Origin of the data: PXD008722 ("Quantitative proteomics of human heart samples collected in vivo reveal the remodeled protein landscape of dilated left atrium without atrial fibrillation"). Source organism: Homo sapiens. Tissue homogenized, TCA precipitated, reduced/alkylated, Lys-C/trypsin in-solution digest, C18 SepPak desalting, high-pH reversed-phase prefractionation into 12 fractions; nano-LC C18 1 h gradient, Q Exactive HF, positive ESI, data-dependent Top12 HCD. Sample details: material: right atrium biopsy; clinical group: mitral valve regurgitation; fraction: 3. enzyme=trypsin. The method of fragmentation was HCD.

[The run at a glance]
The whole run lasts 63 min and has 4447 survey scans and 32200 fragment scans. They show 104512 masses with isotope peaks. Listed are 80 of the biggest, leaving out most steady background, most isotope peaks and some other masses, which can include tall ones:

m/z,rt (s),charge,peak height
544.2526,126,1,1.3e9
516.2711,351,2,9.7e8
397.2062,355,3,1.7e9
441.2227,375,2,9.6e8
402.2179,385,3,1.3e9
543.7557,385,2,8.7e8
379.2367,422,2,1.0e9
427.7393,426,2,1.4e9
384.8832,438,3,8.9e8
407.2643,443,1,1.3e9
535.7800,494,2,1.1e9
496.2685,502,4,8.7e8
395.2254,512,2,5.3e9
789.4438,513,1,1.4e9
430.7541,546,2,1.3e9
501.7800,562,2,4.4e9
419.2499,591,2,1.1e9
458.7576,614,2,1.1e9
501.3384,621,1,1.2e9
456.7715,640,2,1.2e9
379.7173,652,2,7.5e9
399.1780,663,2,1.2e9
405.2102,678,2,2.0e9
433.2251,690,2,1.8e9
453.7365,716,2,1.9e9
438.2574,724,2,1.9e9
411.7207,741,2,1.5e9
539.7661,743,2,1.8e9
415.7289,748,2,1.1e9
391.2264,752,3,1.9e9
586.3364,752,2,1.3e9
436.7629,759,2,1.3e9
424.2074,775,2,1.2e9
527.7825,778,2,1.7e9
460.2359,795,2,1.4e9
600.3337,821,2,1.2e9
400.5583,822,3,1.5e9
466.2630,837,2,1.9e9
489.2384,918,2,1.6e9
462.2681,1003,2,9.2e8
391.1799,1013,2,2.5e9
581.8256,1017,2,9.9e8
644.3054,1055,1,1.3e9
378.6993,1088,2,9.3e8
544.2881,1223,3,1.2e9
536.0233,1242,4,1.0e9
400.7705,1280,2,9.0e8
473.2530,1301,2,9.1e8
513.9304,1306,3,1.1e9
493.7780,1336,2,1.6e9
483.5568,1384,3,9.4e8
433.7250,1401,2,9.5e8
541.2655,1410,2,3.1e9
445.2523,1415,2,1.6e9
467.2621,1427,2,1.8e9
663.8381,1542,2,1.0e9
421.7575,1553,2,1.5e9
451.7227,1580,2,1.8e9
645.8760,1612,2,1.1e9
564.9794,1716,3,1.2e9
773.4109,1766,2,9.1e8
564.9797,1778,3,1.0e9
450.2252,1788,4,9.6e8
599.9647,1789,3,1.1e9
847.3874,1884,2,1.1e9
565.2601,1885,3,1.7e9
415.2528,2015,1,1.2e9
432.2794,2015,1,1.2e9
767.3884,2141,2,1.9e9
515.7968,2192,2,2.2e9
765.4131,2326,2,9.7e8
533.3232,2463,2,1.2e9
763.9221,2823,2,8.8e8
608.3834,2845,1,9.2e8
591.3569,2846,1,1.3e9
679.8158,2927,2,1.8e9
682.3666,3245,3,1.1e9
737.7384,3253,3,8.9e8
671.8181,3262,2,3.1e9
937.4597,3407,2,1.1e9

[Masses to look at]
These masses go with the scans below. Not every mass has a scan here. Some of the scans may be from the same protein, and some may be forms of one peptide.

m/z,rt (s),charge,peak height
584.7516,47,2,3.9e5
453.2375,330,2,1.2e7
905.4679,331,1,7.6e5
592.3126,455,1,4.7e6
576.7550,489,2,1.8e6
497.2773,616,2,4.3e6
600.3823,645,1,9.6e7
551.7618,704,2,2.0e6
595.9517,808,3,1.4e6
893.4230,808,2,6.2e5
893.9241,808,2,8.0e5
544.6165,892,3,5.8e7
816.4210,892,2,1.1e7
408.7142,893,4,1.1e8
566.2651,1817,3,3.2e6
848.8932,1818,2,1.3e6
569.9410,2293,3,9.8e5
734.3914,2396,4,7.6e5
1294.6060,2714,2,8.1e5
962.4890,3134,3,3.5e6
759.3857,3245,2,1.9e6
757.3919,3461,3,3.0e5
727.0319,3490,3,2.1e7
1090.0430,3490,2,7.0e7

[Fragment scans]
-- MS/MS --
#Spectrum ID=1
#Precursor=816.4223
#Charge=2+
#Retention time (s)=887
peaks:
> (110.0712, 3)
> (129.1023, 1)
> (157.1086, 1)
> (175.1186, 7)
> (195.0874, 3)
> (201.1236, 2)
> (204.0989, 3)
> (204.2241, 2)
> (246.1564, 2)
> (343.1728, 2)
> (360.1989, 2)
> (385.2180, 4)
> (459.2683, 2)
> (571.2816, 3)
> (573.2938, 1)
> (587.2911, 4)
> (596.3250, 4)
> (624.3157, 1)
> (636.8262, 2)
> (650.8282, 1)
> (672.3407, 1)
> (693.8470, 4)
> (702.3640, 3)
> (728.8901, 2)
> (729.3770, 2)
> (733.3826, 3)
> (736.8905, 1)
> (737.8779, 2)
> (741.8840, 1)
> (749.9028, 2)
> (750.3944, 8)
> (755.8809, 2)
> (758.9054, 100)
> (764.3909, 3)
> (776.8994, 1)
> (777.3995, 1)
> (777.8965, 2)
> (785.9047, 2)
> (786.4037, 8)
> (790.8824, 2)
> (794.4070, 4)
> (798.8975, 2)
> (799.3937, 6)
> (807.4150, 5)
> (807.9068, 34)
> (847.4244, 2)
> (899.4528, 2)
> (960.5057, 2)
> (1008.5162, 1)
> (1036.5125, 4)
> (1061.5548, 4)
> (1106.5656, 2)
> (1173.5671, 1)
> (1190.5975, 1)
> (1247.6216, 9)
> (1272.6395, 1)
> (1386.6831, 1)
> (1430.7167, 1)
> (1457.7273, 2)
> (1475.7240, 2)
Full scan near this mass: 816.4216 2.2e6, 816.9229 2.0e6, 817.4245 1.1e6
Fragment ions:
y1 175.1186
y2 246.1564
y3 360.1989
y4 459.2683
y5 596.3250
y6 733.3826
y7 847.4244
y8 960.5057
y9 1061.5548
y10 1190.5975
y11 1247.6216
y11^2+ 624.3157
y12^2+ 702.3640
y13^2+ 758.9054
b3 385.2180
b5 571.2816
b8 899.4528
b9 1036.5125
b10 1173.5671
b10^2+ 587.2911
b11 1272.6395
b11^2+ 636.8262
b12 1386.6831
b12^2+ 693.8470
b13 1457.7273
y1-H2O 157.1086
y3-NH3 343.1728
y13-H2O^2+ 749.9028
y13-NH3^2+ 750.3944
a2 201.1236
a9 1008.5162
precursor-H2O^2+ 807.4150
precursor-NH3^2+ 807.9068
Imm-H 110.0712
First choice: DIRGETLNHHVNAR
Probability correct: 0.99

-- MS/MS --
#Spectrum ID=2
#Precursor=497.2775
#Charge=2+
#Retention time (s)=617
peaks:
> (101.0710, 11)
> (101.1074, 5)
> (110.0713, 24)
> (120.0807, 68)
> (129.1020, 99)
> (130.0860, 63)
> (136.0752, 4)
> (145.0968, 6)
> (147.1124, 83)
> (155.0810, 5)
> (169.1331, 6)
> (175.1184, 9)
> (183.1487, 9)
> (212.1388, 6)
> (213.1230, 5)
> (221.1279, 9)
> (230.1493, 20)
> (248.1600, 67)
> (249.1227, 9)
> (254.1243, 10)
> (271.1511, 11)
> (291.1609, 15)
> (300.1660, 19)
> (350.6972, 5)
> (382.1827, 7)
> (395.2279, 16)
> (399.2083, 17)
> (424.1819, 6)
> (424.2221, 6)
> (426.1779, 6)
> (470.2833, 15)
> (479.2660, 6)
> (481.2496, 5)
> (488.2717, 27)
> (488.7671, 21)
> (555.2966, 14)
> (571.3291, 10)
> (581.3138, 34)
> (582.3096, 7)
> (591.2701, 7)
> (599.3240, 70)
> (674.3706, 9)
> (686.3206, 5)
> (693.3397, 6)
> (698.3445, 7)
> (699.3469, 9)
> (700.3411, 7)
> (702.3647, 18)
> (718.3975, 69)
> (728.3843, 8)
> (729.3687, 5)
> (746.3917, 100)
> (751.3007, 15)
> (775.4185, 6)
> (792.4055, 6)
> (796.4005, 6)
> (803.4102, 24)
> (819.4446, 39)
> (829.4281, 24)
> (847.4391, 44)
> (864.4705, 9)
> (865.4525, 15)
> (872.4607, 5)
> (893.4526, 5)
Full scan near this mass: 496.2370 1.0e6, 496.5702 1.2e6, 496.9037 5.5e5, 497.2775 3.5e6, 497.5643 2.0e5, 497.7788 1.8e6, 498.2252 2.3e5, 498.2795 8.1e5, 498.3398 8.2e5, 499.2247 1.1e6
Fragment ions:
y1 147.1124
y2 248.1600
y3 395.2279
b2 271.1511
b3 399.2083
b5 599.3240
b5^2+ 300.1660
b6 746.3917
b7 847.4391
b7^2+ 424.2221
y1-H2O 129.1020
y1-NH3 130.0860
y2-H2O 230.1493
b2-NH3 254.1243
b3-NH3 382.1827
b4-NH3 481.2496
b5-H2O 581.3138
b5-H2O^2+ 291.1609
b6-H2O 728.3843
b6-NH3 729.3687
b7-H2O 829.4281
a5 571.3291
a6 718.3975
a7 819.4446
precursor-H2O^2+ 488.2717
precursor-NH3^2+ 488.7671
TF-CO internal 221.1279
TF internal 249.1227
Imm-Q 101.0710
Imm-K 101.1074
Imm-F 120.0807
First choice: NRQVTFTK
Probability correct: 0.99

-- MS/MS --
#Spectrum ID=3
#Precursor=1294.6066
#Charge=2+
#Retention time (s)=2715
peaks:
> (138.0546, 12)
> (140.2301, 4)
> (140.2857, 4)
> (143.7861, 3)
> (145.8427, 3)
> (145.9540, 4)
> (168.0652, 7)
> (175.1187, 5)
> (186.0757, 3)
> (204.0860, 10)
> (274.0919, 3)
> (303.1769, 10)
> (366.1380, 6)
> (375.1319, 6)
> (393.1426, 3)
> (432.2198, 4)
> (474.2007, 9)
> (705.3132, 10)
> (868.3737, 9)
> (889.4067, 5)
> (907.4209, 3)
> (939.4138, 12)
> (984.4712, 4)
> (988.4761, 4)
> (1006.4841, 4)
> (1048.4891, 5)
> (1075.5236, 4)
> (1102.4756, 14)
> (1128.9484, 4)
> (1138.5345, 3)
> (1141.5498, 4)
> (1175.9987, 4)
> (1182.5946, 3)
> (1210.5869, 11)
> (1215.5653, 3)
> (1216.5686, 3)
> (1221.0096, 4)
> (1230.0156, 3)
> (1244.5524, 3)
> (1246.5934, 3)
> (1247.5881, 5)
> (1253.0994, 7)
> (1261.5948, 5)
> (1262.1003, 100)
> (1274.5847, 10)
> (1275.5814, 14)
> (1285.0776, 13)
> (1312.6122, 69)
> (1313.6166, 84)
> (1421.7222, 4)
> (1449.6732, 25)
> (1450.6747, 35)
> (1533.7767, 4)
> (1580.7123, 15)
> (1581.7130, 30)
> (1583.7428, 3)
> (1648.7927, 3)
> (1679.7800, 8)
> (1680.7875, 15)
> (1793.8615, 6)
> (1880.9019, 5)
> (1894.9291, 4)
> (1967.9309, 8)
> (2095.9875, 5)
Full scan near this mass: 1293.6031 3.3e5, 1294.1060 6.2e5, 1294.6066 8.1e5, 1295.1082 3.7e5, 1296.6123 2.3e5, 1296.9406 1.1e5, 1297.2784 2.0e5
Fragment ions:
y1 175.1187
y2 303.1769
y3 432.2198
y6 705.3132
y7 868.3737
y8 939.4138
y9 1102.4756
y10 1215.5653
y11 1312.6122
y12 1449.6732
y13 1580.7123
y14 1679.7800
b4 393.1426
b9 907.4209
b10 1006.4841
b12 1274.5847
b4-H2O 375.1319
b5-H2O 474.2007
b9-H2O 889.4067
b10-H2O 988.4761
b12-CH4SO 1210.5869
a12 1246.5934
precursor-CH4SO^2+ 1261.5948
precursor-NH3^2+ 1285.0776
y10 M+1 1216.5686
a12 M+1 1247.5881
precursor-CH4SO^2+ M+1 1262.1003
b12 M+1 1275.5814
y11 M+1 1313.6166
y12 M+1 1450.6747
y13 M+1 1581.7130
y14 M+1 1680.7875
First choice: SAM(ox)SVQSSLVMHPIYAYGSEEQR as its M+2 isotope
Probability correct: 0.99

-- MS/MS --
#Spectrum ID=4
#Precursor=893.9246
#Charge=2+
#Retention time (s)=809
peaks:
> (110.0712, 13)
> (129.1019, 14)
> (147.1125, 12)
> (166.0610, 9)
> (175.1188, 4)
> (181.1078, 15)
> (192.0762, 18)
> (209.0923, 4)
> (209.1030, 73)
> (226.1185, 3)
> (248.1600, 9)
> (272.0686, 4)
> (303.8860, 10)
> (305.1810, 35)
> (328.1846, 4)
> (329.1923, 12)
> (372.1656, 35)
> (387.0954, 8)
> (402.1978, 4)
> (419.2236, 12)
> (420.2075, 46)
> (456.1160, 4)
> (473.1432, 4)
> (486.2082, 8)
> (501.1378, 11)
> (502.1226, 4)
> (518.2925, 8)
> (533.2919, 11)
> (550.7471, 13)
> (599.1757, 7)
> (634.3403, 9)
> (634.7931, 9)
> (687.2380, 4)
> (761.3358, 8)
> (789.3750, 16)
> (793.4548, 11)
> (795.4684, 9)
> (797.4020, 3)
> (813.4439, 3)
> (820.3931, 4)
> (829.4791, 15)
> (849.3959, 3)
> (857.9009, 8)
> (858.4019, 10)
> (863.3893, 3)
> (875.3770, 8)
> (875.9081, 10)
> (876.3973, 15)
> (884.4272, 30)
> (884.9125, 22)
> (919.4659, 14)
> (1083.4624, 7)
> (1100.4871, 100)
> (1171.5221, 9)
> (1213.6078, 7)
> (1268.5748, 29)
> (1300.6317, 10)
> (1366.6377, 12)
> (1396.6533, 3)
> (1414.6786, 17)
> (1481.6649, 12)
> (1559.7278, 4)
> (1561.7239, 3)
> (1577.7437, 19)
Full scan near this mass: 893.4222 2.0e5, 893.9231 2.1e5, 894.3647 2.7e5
Fragment ions:
y1 147.1125
y2 248.1600
y3 305.1810
y4 420.2075
y5 533.2919
y6 634.3403
y7 797.4020
y8 884.4272
y11 1213.6078
y12 1300.6317
y13 1414.6786
y14 1577.7437
y14^2+ 789.3750
y15^2+ 857.9009
b2 209.1030
b3 372.1656
b4 486.2082
b12 1366.6377
b13 1481.6649
y1-H2O 129.1019
y4-H2O 402.1978
y14-H2O 1559.7278
y15-NH3^2+ 849.3959
b14-NH3^2+ 761.3358
a2 181.1078
precursor-NH3^2+ 884.9125
Imm-H 110.0712
y15^2+ M+1 858.4019
First choice: AHYNSSNKSYTLN(deam)GTK as its M+1 isotope
Probability correct: 0.80

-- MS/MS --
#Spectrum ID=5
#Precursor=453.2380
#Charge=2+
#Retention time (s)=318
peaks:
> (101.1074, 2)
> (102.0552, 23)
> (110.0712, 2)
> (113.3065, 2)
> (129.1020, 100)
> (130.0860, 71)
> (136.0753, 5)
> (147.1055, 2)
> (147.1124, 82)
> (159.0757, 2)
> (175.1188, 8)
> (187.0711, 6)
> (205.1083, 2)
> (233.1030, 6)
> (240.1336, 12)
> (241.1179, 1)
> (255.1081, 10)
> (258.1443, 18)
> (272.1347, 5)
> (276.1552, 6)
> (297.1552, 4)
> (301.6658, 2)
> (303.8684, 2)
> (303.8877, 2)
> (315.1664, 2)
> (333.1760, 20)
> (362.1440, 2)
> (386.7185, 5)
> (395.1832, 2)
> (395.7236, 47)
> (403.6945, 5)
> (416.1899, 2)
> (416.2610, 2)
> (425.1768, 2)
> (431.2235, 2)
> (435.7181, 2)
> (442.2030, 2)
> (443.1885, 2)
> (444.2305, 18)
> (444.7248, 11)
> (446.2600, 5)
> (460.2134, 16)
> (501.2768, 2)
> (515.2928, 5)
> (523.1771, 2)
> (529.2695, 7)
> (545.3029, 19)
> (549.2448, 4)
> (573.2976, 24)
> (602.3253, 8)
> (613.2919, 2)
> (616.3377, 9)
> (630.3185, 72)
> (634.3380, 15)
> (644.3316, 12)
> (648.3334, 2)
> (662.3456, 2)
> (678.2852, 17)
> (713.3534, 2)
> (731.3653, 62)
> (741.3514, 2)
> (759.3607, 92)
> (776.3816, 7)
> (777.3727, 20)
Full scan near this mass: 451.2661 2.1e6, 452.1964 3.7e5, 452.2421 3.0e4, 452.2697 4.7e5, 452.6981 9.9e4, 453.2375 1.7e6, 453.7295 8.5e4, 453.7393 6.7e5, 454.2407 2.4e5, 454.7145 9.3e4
Fragment ions:
y1 147.1124
y2 276.1552
y3 333.1760
y4 446.2600
y6 634.3380
y7^2+ 395.7236
b2 272.1347
b4 460.2134
b5 573.2976
b6 630.3185
b7 759.3607
y1-H2O 129.1020
y1-NH3 130.0860
y2-H2O 258.1443
y3-H2O 315.1664
y7-H2O^2+ 386.7185
b2-NH3 255.1081
b4-H2O 442.2030
b4-NH3 443.1885
b6-NH3 613.2919
b7-H2O 741.3514
a5 545.3029
a6 602.3253
a7 731.3653
precursor-H2O^2+ 444.2305
precursor-NH3^2+ 444.7248
GE-CO internal 159.0757
GE internal 187.0711
Imm-K 101.1074
Imm-E 102.0552
First choice: DRSTLGEK
Probability correct: 0.99

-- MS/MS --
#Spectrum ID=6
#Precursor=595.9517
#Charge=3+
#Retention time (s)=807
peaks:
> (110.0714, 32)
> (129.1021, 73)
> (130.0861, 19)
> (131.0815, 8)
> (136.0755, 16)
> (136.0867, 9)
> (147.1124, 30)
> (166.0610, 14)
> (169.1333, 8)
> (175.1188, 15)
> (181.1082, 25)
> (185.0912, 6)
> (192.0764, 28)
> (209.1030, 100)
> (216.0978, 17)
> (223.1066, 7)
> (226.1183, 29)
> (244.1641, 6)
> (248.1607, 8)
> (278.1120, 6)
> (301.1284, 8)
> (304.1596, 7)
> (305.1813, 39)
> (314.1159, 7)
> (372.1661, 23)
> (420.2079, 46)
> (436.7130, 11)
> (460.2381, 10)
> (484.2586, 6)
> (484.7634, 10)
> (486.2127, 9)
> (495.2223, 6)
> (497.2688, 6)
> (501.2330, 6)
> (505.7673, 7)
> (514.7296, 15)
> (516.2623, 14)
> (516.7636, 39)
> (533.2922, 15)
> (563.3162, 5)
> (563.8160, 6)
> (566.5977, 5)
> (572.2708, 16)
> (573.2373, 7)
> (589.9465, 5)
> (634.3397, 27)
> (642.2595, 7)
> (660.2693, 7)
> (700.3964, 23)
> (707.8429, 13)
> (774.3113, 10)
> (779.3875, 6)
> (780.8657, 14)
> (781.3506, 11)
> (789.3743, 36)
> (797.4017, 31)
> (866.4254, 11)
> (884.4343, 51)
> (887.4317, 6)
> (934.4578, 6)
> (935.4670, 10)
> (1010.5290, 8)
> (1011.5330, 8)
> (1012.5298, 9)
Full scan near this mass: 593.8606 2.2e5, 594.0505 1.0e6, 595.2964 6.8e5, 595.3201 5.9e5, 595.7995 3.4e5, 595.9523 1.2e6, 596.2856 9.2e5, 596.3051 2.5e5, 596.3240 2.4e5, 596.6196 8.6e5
Fragment ions:
y1 147.1124
y2 248.1607
y3 305.1813
y4 420.2079
y5 533.2922
y6 634.3397
y7 797.4017
y8 884.4343
y9 1012.5298
y13^2+ 707.8429
y14^2+ 789.3743
y15^3+ 572.2708
b2 209.1030
b3 372.1661
b4 486.2127
b5 573.2373
b6 660.2693
b7 774.3113
b9^2+ 495.2223
y1-H2O 129.1021
y1-NH3 130.0861
y5-NH3 516.2623
y7-H2O 779.3875
y8-H2O 866.4254
y14-NH3^2+ 780.8657
b6-H2O 642.2595
a2 181.1082
precursor-H2O^3+ 589.9465
YN internal 278.1120
HY internal 301.1284
Imm-H 110.0714
Imm-Y 136.0755
First choice: AHYNSSNKSYTLN(deam)GTK
Probability correct: 0.99

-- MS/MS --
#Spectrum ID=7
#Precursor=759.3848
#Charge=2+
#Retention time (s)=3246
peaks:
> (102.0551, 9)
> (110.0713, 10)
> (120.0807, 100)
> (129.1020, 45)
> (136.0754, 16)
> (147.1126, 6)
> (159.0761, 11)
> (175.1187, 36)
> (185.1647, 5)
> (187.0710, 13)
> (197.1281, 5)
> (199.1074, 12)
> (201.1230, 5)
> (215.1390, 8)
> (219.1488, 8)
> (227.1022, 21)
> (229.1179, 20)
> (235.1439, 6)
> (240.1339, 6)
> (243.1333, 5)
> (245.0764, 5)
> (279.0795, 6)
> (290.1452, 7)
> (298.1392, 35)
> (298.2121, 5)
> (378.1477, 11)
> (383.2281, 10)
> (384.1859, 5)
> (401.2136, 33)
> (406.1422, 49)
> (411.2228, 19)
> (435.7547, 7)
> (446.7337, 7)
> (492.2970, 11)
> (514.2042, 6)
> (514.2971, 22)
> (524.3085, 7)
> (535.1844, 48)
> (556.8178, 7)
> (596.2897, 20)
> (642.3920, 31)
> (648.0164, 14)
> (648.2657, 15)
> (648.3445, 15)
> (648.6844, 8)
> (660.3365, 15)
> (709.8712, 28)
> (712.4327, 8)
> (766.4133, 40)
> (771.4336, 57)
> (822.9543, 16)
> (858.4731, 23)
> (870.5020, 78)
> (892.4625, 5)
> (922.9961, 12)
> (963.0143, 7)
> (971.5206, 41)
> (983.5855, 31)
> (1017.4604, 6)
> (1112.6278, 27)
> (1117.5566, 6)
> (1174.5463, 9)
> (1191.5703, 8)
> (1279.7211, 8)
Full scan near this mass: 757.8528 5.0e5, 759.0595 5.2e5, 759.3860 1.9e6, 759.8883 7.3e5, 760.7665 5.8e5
Fragment ions:
y1 175.1187
y3 401.2136
y4 514.2971
y5 642.3920
y6 771.4336
y7 870.5020
y7^2+ 435.7547
y8 983.5855
y8^2+ 492.2970
y9 1112.6278
y9^2+ 556.8178
b3 406.1422
b4 535.1844
b5 648.2657
b9 1117.5566
y3-NH3 384.1859
a2 279.0795
a3 378.1477
PE-CO internal 199.1074
VE-CO internal 201.1230
EI-CO internal 215.1390
PE internal 227.1022
VE internal 229.1179
EI internal 243.1333
Imm-E 102.0551
Imm-Y 136.0754
First choice: C(pyrocam)YVEIVEKLPER
Probability correct: 0.70

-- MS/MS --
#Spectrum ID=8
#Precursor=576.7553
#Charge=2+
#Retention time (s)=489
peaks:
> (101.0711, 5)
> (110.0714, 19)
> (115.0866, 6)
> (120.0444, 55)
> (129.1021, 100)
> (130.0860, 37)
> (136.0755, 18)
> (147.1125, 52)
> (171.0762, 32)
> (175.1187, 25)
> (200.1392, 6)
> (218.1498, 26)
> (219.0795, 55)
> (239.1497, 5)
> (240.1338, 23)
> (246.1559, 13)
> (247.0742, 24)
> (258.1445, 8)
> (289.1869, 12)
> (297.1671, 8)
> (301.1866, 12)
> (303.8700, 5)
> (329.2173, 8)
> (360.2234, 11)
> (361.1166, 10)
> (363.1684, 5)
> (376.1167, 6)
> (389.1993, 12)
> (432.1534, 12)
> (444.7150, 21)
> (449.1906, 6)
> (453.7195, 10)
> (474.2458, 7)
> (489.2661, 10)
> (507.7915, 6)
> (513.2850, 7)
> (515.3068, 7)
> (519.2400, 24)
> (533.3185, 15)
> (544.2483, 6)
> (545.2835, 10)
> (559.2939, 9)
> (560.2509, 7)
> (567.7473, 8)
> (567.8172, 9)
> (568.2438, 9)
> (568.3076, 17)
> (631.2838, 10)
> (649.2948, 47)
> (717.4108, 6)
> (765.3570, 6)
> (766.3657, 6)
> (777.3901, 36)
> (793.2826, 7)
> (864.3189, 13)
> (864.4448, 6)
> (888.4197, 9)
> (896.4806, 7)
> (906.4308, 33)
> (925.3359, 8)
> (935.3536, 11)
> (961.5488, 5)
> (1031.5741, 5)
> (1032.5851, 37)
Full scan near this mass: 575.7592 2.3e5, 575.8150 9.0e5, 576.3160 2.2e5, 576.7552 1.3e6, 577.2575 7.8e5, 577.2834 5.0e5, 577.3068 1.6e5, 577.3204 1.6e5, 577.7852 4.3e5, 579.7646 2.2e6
Fragment ions:
y1 147.1125
y2 218.1498
y3 289.1869
y4 360.2234
y5 489.2661
y6 649.2948
y7 777.3901
y7^2+ 389.1993
y8 906.4308
y8^2+ 453.7195
y9^2+ 519.2400
b2 247.0742
b3 376.1167
b6 793.2826
b7 864.3189
b8 935.3536
y1-H2O 129.1021
y1-NH3 130.0860
y2-H2O 200.1392
y6-H2O 631.2838
y8-H2O 888.4197
y8-H2O^2+ 444.7150
a2 219.0795
precursor-H2O^2+ 567.7473
precursor-NH3^2+ 568.2438
EK-H2O internal 240.1338
EK internal 258.1445
C(cam)EA internal 361.1166
C(cam)EAA internal 432.1534
First choice: DMEKC(cam)EAAAK
Probability correct: 0.99

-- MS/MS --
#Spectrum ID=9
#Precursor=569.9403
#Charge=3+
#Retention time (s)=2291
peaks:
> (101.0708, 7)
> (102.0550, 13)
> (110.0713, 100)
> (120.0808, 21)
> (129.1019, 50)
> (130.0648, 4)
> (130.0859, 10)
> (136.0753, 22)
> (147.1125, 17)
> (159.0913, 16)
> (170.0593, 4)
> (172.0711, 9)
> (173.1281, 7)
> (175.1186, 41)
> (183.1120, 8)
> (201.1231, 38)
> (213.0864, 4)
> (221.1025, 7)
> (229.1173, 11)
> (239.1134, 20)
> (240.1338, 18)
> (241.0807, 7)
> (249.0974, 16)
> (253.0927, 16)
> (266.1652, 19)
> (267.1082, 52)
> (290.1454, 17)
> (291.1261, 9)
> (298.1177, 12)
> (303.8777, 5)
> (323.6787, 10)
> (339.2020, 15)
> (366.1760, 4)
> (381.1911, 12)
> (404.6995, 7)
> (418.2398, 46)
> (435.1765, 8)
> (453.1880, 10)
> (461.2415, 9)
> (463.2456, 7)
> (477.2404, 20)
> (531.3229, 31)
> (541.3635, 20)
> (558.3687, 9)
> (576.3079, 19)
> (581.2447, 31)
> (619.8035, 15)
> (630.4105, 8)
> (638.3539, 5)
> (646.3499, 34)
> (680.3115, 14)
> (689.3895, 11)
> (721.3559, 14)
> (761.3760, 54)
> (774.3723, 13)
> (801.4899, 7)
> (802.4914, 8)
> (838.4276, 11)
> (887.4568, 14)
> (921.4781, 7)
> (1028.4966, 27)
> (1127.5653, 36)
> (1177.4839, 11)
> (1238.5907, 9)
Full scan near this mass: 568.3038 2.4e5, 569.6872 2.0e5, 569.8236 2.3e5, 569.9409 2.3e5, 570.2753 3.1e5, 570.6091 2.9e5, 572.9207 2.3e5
Fragment ions:
y1 175.1186
y2 290.1454
y3 418.2398
y4 531.3229
y4^2+ 266.1652
y5 646.3499
y5^2+ 323.6787
y6 761.3760
y6^2+ 381.1911
y9 1028.4966
y10 1127.5653
y12^2+ 721.3559
b2 267.1082
b3 453.1880
b4 581.2447
b4^2+ 291.1261
b5 680.3115
b10 1177.4839
y11-NH3 1238.5907
y11-NH3^2+ 619.8035
b2-H2O 249.0974
b3-H2O 435.1765
a2 239.1134
LD-CO internal 201.1231
LD internal 229.1173
Imm-Q 101.0708
Imm-E 102.0550
Imm-H 110.0713
Imm-W 159.0913
First choice: HEWQVN(-nh3)GLDDIKDR
Probability correct: 0.70

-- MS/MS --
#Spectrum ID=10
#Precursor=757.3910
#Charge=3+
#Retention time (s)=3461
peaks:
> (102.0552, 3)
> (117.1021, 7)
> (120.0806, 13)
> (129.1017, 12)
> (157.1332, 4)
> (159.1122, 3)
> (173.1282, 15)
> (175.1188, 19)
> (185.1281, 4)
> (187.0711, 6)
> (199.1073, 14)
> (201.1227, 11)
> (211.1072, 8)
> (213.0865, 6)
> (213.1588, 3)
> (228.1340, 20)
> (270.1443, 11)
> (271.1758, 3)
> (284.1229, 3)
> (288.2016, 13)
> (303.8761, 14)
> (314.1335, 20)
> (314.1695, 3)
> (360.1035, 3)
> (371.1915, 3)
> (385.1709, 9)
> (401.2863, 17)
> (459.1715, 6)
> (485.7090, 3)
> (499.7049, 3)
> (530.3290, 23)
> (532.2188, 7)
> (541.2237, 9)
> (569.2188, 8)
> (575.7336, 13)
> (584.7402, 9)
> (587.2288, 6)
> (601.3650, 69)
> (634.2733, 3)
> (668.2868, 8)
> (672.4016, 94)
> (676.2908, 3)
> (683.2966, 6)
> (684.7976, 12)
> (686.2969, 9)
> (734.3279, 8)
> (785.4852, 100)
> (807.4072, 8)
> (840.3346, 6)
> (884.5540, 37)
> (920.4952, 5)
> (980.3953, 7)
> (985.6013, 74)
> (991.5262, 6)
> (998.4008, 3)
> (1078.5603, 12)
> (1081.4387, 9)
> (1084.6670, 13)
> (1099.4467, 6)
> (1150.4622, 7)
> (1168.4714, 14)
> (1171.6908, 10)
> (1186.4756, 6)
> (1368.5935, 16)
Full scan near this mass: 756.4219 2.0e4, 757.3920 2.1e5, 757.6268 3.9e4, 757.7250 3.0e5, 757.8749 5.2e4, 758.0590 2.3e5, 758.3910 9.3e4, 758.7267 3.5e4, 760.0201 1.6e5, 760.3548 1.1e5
Fragment ions: -
First choice: not identified

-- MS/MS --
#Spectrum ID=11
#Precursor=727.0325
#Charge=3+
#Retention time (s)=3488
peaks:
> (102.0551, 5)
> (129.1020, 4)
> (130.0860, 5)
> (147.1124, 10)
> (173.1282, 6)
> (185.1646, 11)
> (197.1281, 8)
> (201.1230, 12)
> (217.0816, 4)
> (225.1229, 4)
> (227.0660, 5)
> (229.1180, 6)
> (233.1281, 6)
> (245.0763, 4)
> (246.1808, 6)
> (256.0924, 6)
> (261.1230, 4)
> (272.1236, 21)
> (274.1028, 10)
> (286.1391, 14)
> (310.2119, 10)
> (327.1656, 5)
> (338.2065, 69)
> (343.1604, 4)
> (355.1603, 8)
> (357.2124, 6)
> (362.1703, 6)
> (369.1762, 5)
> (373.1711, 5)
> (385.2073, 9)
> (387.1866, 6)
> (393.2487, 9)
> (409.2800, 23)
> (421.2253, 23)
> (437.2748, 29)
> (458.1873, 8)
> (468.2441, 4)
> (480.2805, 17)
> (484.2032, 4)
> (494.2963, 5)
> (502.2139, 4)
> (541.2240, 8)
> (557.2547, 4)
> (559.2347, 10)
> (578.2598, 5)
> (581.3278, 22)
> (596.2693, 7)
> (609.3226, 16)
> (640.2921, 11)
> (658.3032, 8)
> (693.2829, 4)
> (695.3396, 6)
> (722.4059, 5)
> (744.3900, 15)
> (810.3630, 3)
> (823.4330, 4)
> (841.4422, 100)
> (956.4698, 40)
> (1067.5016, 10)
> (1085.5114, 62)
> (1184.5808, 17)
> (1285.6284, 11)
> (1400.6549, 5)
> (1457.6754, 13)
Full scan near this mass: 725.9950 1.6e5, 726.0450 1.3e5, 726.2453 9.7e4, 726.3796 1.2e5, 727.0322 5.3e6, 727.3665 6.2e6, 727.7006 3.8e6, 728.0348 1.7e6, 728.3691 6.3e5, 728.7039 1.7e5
Fragment ions:
y1 147.1124
y2 246.1808
y3 393.2487
y3^2+ 197.1281
y4 480.2805
y5 581.3278
y6 744.3900
y7 841.4422
y7^2+ 421.2253
y8 956.4698
y9 1085.5114
y10 1184.5808
y11 1285.6284
y12 1400.6549
y13 1457.6754
b2 225.1229
b3 338.2065
b4 437.2748
b5 494.2963
b6 609.3226
b7 722.4059
y1-H2O 129.1020
y1-NH3 130.0860
y7-H2O 823.4330
y9-H2O 1067.5016
a3 310.2119
a4 409.2800
TV-CO internal 173.1282
TV internal 201.1230
DT internal 217.0816
ED-H2O internal 227.0660
DI internal 229.1180
PY-CO internal 233.1281
ED internal 245.0763
GDT-H2O internal 256.0924
PY internal 261.1230
VGD internal 272.1236
GDT internal 274.1028
GDI internal 286.1391
GDIG internal 343.1604
PYT internal 362.1703
GDTV internal 373.1711
LVGD internal 385.2073
IGDT internal 387.1866
PYTSF internal 596.2693
PYTSFV internal 695.3396
Imm-E 102.0551
First choice: (pyro)-QILVGDIGDTVEDPYTSFVK
Probability correct: 0.99

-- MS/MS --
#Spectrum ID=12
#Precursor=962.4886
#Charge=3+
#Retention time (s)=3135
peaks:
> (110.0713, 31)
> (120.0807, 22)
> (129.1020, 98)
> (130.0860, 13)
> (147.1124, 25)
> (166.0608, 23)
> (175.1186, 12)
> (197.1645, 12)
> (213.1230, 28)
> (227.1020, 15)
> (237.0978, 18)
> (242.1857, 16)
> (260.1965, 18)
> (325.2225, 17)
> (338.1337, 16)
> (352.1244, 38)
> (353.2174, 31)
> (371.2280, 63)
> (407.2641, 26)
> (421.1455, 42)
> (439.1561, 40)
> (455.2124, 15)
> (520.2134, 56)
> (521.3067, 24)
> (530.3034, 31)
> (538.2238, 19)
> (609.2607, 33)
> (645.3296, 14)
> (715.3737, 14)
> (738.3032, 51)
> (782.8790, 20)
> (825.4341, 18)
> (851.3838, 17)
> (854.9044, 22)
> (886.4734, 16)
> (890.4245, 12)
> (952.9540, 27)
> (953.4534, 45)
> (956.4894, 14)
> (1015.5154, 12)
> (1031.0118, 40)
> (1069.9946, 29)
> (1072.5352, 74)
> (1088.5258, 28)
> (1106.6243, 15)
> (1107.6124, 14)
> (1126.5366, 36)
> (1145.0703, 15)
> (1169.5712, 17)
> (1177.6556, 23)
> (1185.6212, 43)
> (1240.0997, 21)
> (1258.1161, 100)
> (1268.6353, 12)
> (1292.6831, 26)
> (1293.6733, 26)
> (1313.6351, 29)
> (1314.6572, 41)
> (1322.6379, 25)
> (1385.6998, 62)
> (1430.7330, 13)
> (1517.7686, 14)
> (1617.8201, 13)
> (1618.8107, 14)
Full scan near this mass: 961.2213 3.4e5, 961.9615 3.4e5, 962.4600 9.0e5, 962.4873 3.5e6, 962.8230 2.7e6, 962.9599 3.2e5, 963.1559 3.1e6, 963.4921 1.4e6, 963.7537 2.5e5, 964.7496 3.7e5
Fragment ions:
y1 147.1124
y2 260.1965
y3 407.2641
y4 521.3067
y10 1106.6243
y11 1177.6556
y12 1292.6831
y13^2+ 715.3737
y15 1617.8201
y20^2+ 1031.0118
y21^2+ 1088.5258
y22^2+ 1145.0703
y24^2+ 1258.1161
y25^2+ 1322.6379
b2 242.1857
b3 371.2280
b7 825.4341
b11 1169.5712
b12 1268.6353
b16^2+ 854.9044
b17^2+ 890.4245
b21^2+ 1069.9946
b22^2+ 1126.5366
b24^2+ 1240.0997
b25^2+ 1313.6351
y1-H2O 129.1020
y1-NH3 130.0860
b3-H2O 353.2174
precursor-H2O^3+ 956.4894
EP internal 227.1020
PELD internal 455.2124
Imm-H 110.0713
Imm-F 120.0807
y15 M+1 1618.8107
First choice: KIEPELDGSAQ(deam)VTSHDASTNGLINFIK
Probability correct: 0.90

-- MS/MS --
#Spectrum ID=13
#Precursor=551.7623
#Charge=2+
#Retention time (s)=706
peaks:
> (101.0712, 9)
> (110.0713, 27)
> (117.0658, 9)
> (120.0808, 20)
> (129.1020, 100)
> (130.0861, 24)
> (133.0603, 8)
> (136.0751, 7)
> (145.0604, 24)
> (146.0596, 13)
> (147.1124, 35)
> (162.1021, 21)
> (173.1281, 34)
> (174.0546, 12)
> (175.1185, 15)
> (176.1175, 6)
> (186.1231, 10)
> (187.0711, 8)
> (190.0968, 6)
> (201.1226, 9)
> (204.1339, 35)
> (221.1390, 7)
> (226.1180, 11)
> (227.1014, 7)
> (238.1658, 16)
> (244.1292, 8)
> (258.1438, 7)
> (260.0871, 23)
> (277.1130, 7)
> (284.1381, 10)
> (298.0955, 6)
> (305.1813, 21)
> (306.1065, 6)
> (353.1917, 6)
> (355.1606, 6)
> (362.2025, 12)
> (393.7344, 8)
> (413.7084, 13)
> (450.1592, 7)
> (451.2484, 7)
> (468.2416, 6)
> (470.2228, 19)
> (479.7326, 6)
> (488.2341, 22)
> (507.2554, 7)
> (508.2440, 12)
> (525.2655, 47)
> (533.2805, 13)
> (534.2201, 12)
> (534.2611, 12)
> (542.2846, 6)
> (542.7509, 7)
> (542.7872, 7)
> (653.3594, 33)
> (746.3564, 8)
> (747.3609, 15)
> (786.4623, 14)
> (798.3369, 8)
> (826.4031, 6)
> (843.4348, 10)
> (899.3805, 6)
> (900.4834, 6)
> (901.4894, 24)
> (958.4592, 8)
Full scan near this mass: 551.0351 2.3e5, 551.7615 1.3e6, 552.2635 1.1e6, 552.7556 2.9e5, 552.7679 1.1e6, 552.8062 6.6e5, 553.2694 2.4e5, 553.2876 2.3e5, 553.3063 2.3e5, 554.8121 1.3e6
Fragment ions:
y1 147.1124
y2 204.1339
y3 305.1813
y4 468.2416
y5 525.2655
y6 653.3594
y7 843.4348
y8 958.4592
y8^2+ 479.7326
y9^2+ 508.2440
b2 145.0604
b3 260.0871
b4 450.1592
b7 798.3369
b8 899.3805
y1-H2O 129.1020
y1-NH3 130.0861
y2-H2O 186.1231
y5-H2O 507.2554
y7-NH3 826.4031
y7-NH3^2+ 413.7084
a2 117.0658
precursor-H2O^2+ 542.7509
Imm-Y 136.0751
First choice: SGDW(kyn)KGYTGK
Probability correct: 0.90

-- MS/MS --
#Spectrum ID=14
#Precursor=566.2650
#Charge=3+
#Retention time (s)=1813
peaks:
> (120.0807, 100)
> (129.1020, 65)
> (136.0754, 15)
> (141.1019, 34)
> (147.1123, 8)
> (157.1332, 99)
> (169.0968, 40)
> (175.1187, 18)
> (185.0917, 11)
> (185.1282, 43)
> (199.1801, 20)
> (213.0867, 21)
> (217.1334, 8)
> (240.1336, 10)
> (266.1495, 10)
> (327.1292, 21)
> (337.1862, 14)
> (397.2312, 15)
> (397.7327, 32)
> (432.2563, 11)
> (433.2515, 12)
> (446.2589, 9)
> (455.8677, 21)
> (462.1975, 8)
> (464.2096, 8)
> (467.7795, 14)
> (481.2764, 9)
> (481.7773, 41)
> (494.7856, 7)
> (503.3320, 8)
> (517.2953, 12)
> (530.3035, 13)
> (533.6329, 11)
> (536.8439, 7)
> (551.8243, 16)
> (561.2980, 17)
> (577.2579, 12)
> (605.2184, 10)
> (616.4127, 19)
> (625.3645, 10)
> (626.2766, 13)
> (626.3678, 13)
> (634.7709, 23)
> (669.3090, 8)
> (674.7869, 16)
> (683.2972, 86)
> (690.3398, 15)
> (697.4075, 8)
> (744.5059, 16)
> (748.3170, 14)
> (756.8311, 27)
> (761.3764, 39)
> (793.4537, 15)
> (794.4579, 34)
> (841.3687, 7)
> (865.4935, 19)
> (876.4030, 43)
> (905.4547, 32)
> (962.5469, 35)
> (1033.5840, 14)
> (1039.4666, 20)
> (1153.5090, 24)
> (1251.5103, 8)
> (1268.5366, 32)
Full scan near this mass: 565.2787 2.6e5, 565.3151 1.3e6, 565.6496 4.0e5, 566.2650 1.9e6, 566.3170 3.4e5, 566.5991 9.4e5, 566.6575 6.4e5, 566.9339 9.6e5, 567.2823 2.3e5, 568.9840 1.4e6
Fragment ions:
y1 147.1123
y3 432.2563
y4 561.2980
y5 690.3398
y6 761.3764
y7 876.4030
y8 1039.4666
y9 1153.5090
y9^2+ 577.2579
y10 1268.5366
y10^2+ 634.7709
y11^2+ 683.2972
y11^3+ 455.8677
y12^2+ 756.8311
b2 185.1282
y1-H2O 129.1020
y10-NH3 1251.5103
y11-NH3^2+ 674.7869
y12-NH3^2+ 748.3170
a2 157.1332
PD-CO internal 185.0917
PD internal 213.0867
PDN internal 327.1292
PDNYD internal 605.2184
Imm-F 120.0807
Imm-Y 136.0754
First choice: AIFPDNYDAEEREK
Probability correct: 0.99

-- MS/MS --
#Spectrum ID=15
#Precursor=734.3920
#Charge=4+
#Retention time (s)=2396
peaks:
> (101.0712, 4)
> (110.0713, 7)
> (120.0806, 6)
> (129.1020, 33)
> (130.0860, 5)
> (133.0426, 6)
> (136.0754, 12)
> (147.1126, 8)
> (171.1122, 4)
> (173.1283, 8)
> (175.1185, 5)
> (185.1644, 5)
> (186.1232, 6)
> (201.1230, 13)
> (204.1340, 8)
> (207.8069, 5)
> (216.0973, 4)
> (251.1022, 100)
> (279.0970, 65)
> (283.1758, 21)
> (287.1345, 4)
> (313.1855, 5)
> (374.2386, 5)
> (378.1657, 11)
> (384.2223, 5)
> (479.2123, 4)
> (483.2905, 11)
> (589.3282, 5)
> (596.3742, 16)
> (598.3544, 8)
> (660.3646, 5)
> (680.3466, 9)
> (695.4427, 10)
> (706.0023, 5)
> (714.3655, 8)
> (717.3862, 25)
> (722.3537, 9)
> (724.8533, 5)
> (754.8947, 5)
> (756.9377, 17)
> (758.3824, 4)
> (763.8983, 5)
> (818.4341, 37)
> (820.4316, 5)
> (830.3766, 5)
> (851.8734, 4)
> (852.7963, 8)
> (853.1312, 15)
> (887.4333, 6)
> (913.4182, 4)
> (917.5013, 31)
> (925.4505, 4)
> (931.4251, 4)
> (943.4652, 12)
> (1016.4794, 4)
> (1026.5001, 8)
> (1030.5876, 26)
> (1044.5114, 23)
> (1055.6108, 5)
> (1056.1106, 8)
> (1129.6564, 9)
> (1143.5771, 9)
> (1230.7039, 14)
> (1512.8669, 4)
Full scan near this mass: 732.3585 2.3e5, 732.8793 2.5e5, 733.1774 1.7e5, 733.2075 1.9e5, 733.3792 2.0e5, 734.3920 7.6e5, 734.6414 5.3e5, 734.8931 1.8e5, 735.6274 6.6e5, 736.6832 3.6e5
Fragment ions:
y1 147.1126
y2 204.1340
y4 374.2386
y6 589.3282
y7 660.3646
y8 717.3862
y9 818.4341
y10 917.5013
y11 1030.5876
y12 1129.6564
y13 1230.7039
y16 1512.8669
y16^2+ 756.9377
y22^2+ 1055.6108
y27^3+ 852.7963
b2 279.0970
b3 378.1657
b4 479.2123
y1-H2O 129.1020
y1-NH3 130.0860
y2-H2O 186.1232
a2 251.1022
GI internal 171.1122
VT-CO internal 173.1283
VT internal 201.1230
NT internal 216.0973
PGK internal 283.1758
ANT internal 287.1345
PSK internal 313.1855
PSKA internal 384.2223
PGKTV internal 483.2905
PGKTVI internal 596.3742
PSKATI internal 598.3544
Imm-C(cam) 133.0426
Imm-Y 136.0754
y27^3+ M+1 853.1312
y22^2+ M+1 1056.1106
First choice: DYVTGGAC(cam)PSKATIPGKTVIVTGANTGIGK as its M+1 isotope
Probability correct: 0.99

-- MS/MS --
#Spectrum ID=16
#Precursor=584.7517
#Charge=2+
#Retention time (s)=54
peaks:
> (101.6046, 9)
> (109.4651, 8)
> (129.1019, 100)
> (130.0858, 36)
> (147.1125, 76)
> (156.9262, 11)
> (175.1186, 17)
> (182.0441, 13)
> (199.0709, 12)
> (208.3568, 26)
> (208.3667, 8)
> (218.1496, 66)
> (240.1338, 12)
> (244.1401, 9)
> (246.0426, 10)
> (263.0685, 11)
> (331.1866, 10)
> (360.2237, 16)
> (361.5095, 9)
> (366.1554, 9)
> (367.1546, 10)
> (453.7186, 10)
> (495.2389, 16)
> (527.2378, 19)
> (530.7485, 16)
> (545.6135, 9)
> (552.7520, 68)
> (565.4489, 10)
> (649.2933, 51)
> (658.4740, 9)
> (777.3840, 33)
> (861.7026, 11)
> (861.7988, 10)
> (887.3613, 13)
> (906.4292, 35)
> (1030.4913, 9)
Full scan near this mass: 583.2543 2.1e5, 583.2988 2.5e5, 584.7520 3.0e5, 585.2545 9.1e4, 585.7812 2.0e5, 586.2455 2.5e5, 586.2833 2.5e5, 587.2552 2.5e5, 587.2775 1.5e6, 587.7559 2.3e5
Relative to scan 8, this peptide measures about 15.99 Da heavier. Recurring here: that scan's y1, y2, y4, y6, y7, y8 and y8^2+. Shifted by that mass, divided by the ion's charge: scan 8's b2 to 263.0685, y9^2+ to 527.2378.
Fragment ions:
y1 147.1125
y2 218.1496
y4 360.2237
y6 649.2933
y7 777.3840
y8 906.4292
y8^2+ 453.7186
y9^2+ 527.2378
b2 263.0685
y1-H2O 129.1019
y1-NH3 130.0858
y9-CH4SO^2+ 495.2389
b2-CH4SO 199.0709
precursor-CH4SO^2+ 552.7520
First choice: DM(ox)EKC(cam)EAAAK
Probability correct: 0.99

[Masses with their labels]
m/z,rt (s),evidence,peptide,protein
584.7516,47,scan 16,DM(ox)EKC(cam)EAAAK,RDH13
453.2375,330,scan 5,DRSTLGEK,CFL2
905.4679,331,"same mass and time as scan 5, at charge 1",DRSTLGEK,CFL2
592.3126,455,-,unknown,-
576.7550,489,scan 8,DMEKC(cam)EAAAK,RDH13
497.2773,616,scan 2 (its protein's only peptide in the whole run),NRQVTFTK,MEF2A (or a close relative) (rests on one peptide)
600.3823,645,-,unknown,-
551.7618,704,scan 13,SGDW(kyn)KGYTGK,GPI
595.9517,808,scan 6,AHYNSSNKSYTLN(deam)GTK,GCDH
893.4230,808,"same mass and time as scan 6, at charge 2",AHYNSSNKSYTLN(deam)GTK,GCDH
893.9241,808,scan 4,AHYNSSNKSYTLN(deam)GTK as its M+1 isotope (uncertain),"GCDH, if the peptide is right"
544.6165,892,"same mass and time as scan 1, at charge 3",DIRGETLNHHVNAR,RDH13
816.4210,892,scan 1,DIRGETLNHHVNAR,RDH13
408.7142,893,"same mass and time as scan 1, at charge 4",DIRGETLNHHVNAR,RDH13
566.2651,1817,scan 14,AIFPDNYDAEEREK,ADPRHL1
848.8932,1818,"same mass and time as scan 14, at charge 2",AIFPDNYDAEEREK,ADPRHL1
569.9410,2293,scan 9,HEWQVN(-nh3)GLDDIKDR (uncertain),"CFL2, if the peptide is right"
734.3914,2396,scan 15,DYVTGGAC(cam)PSKATIPGKTVIVTGANTGIGK as its M+1 isotope,RDH13
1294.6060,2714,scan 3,SAM(ox)SVQSSLVMHPIYAYGSEEQR as its M+2 isotope,GCDH
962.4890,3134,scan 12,KIEPELDGSAQ(deam)VTSHDASTNGLINFIK,GPI
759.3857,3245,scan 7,C(pyrocam)YVEIVEKLPER (uncertain),"ADPRHL1, if the peptide is right"
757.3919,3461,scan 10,unknown,-
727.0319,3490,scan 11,(pyro)-QILVGDIGDTVEDPYTSFVK,CFL2
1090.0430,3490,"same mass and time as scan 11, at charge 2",(pyro)-QILVGDIGDTVEDPYTSFVK,CFL2

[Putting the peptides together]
- Scans 1, 8, 15 and 16: 3 peptides of Retinol dehydrogenase 13 (RDH13, Q8NBN7). These scans cover residues 23-52 and 71-94 of its 331 residues.
- Scans 3 and 6: 2 peptides of Glutaryl-CoA dehydrogenase, mitochondrial (GCDH, Q92947). These scans cover residues 139-161 and 195-210 of its 438 residues. Scan 4 may belong here too.
- Scans 5 and 11: 2 peptides of Cofilin-2 (CFL2, Q9Y281). These scans cover residues 54-73 and 145-152 of its 166 residues. Scan 9 may belong here too.
- Scans 12 and 13: 2 peptides of Glucose-6-phosphate isomerase (GPI, P06744). These scans cover residues 138-147 and 524-550 of its 558 residues.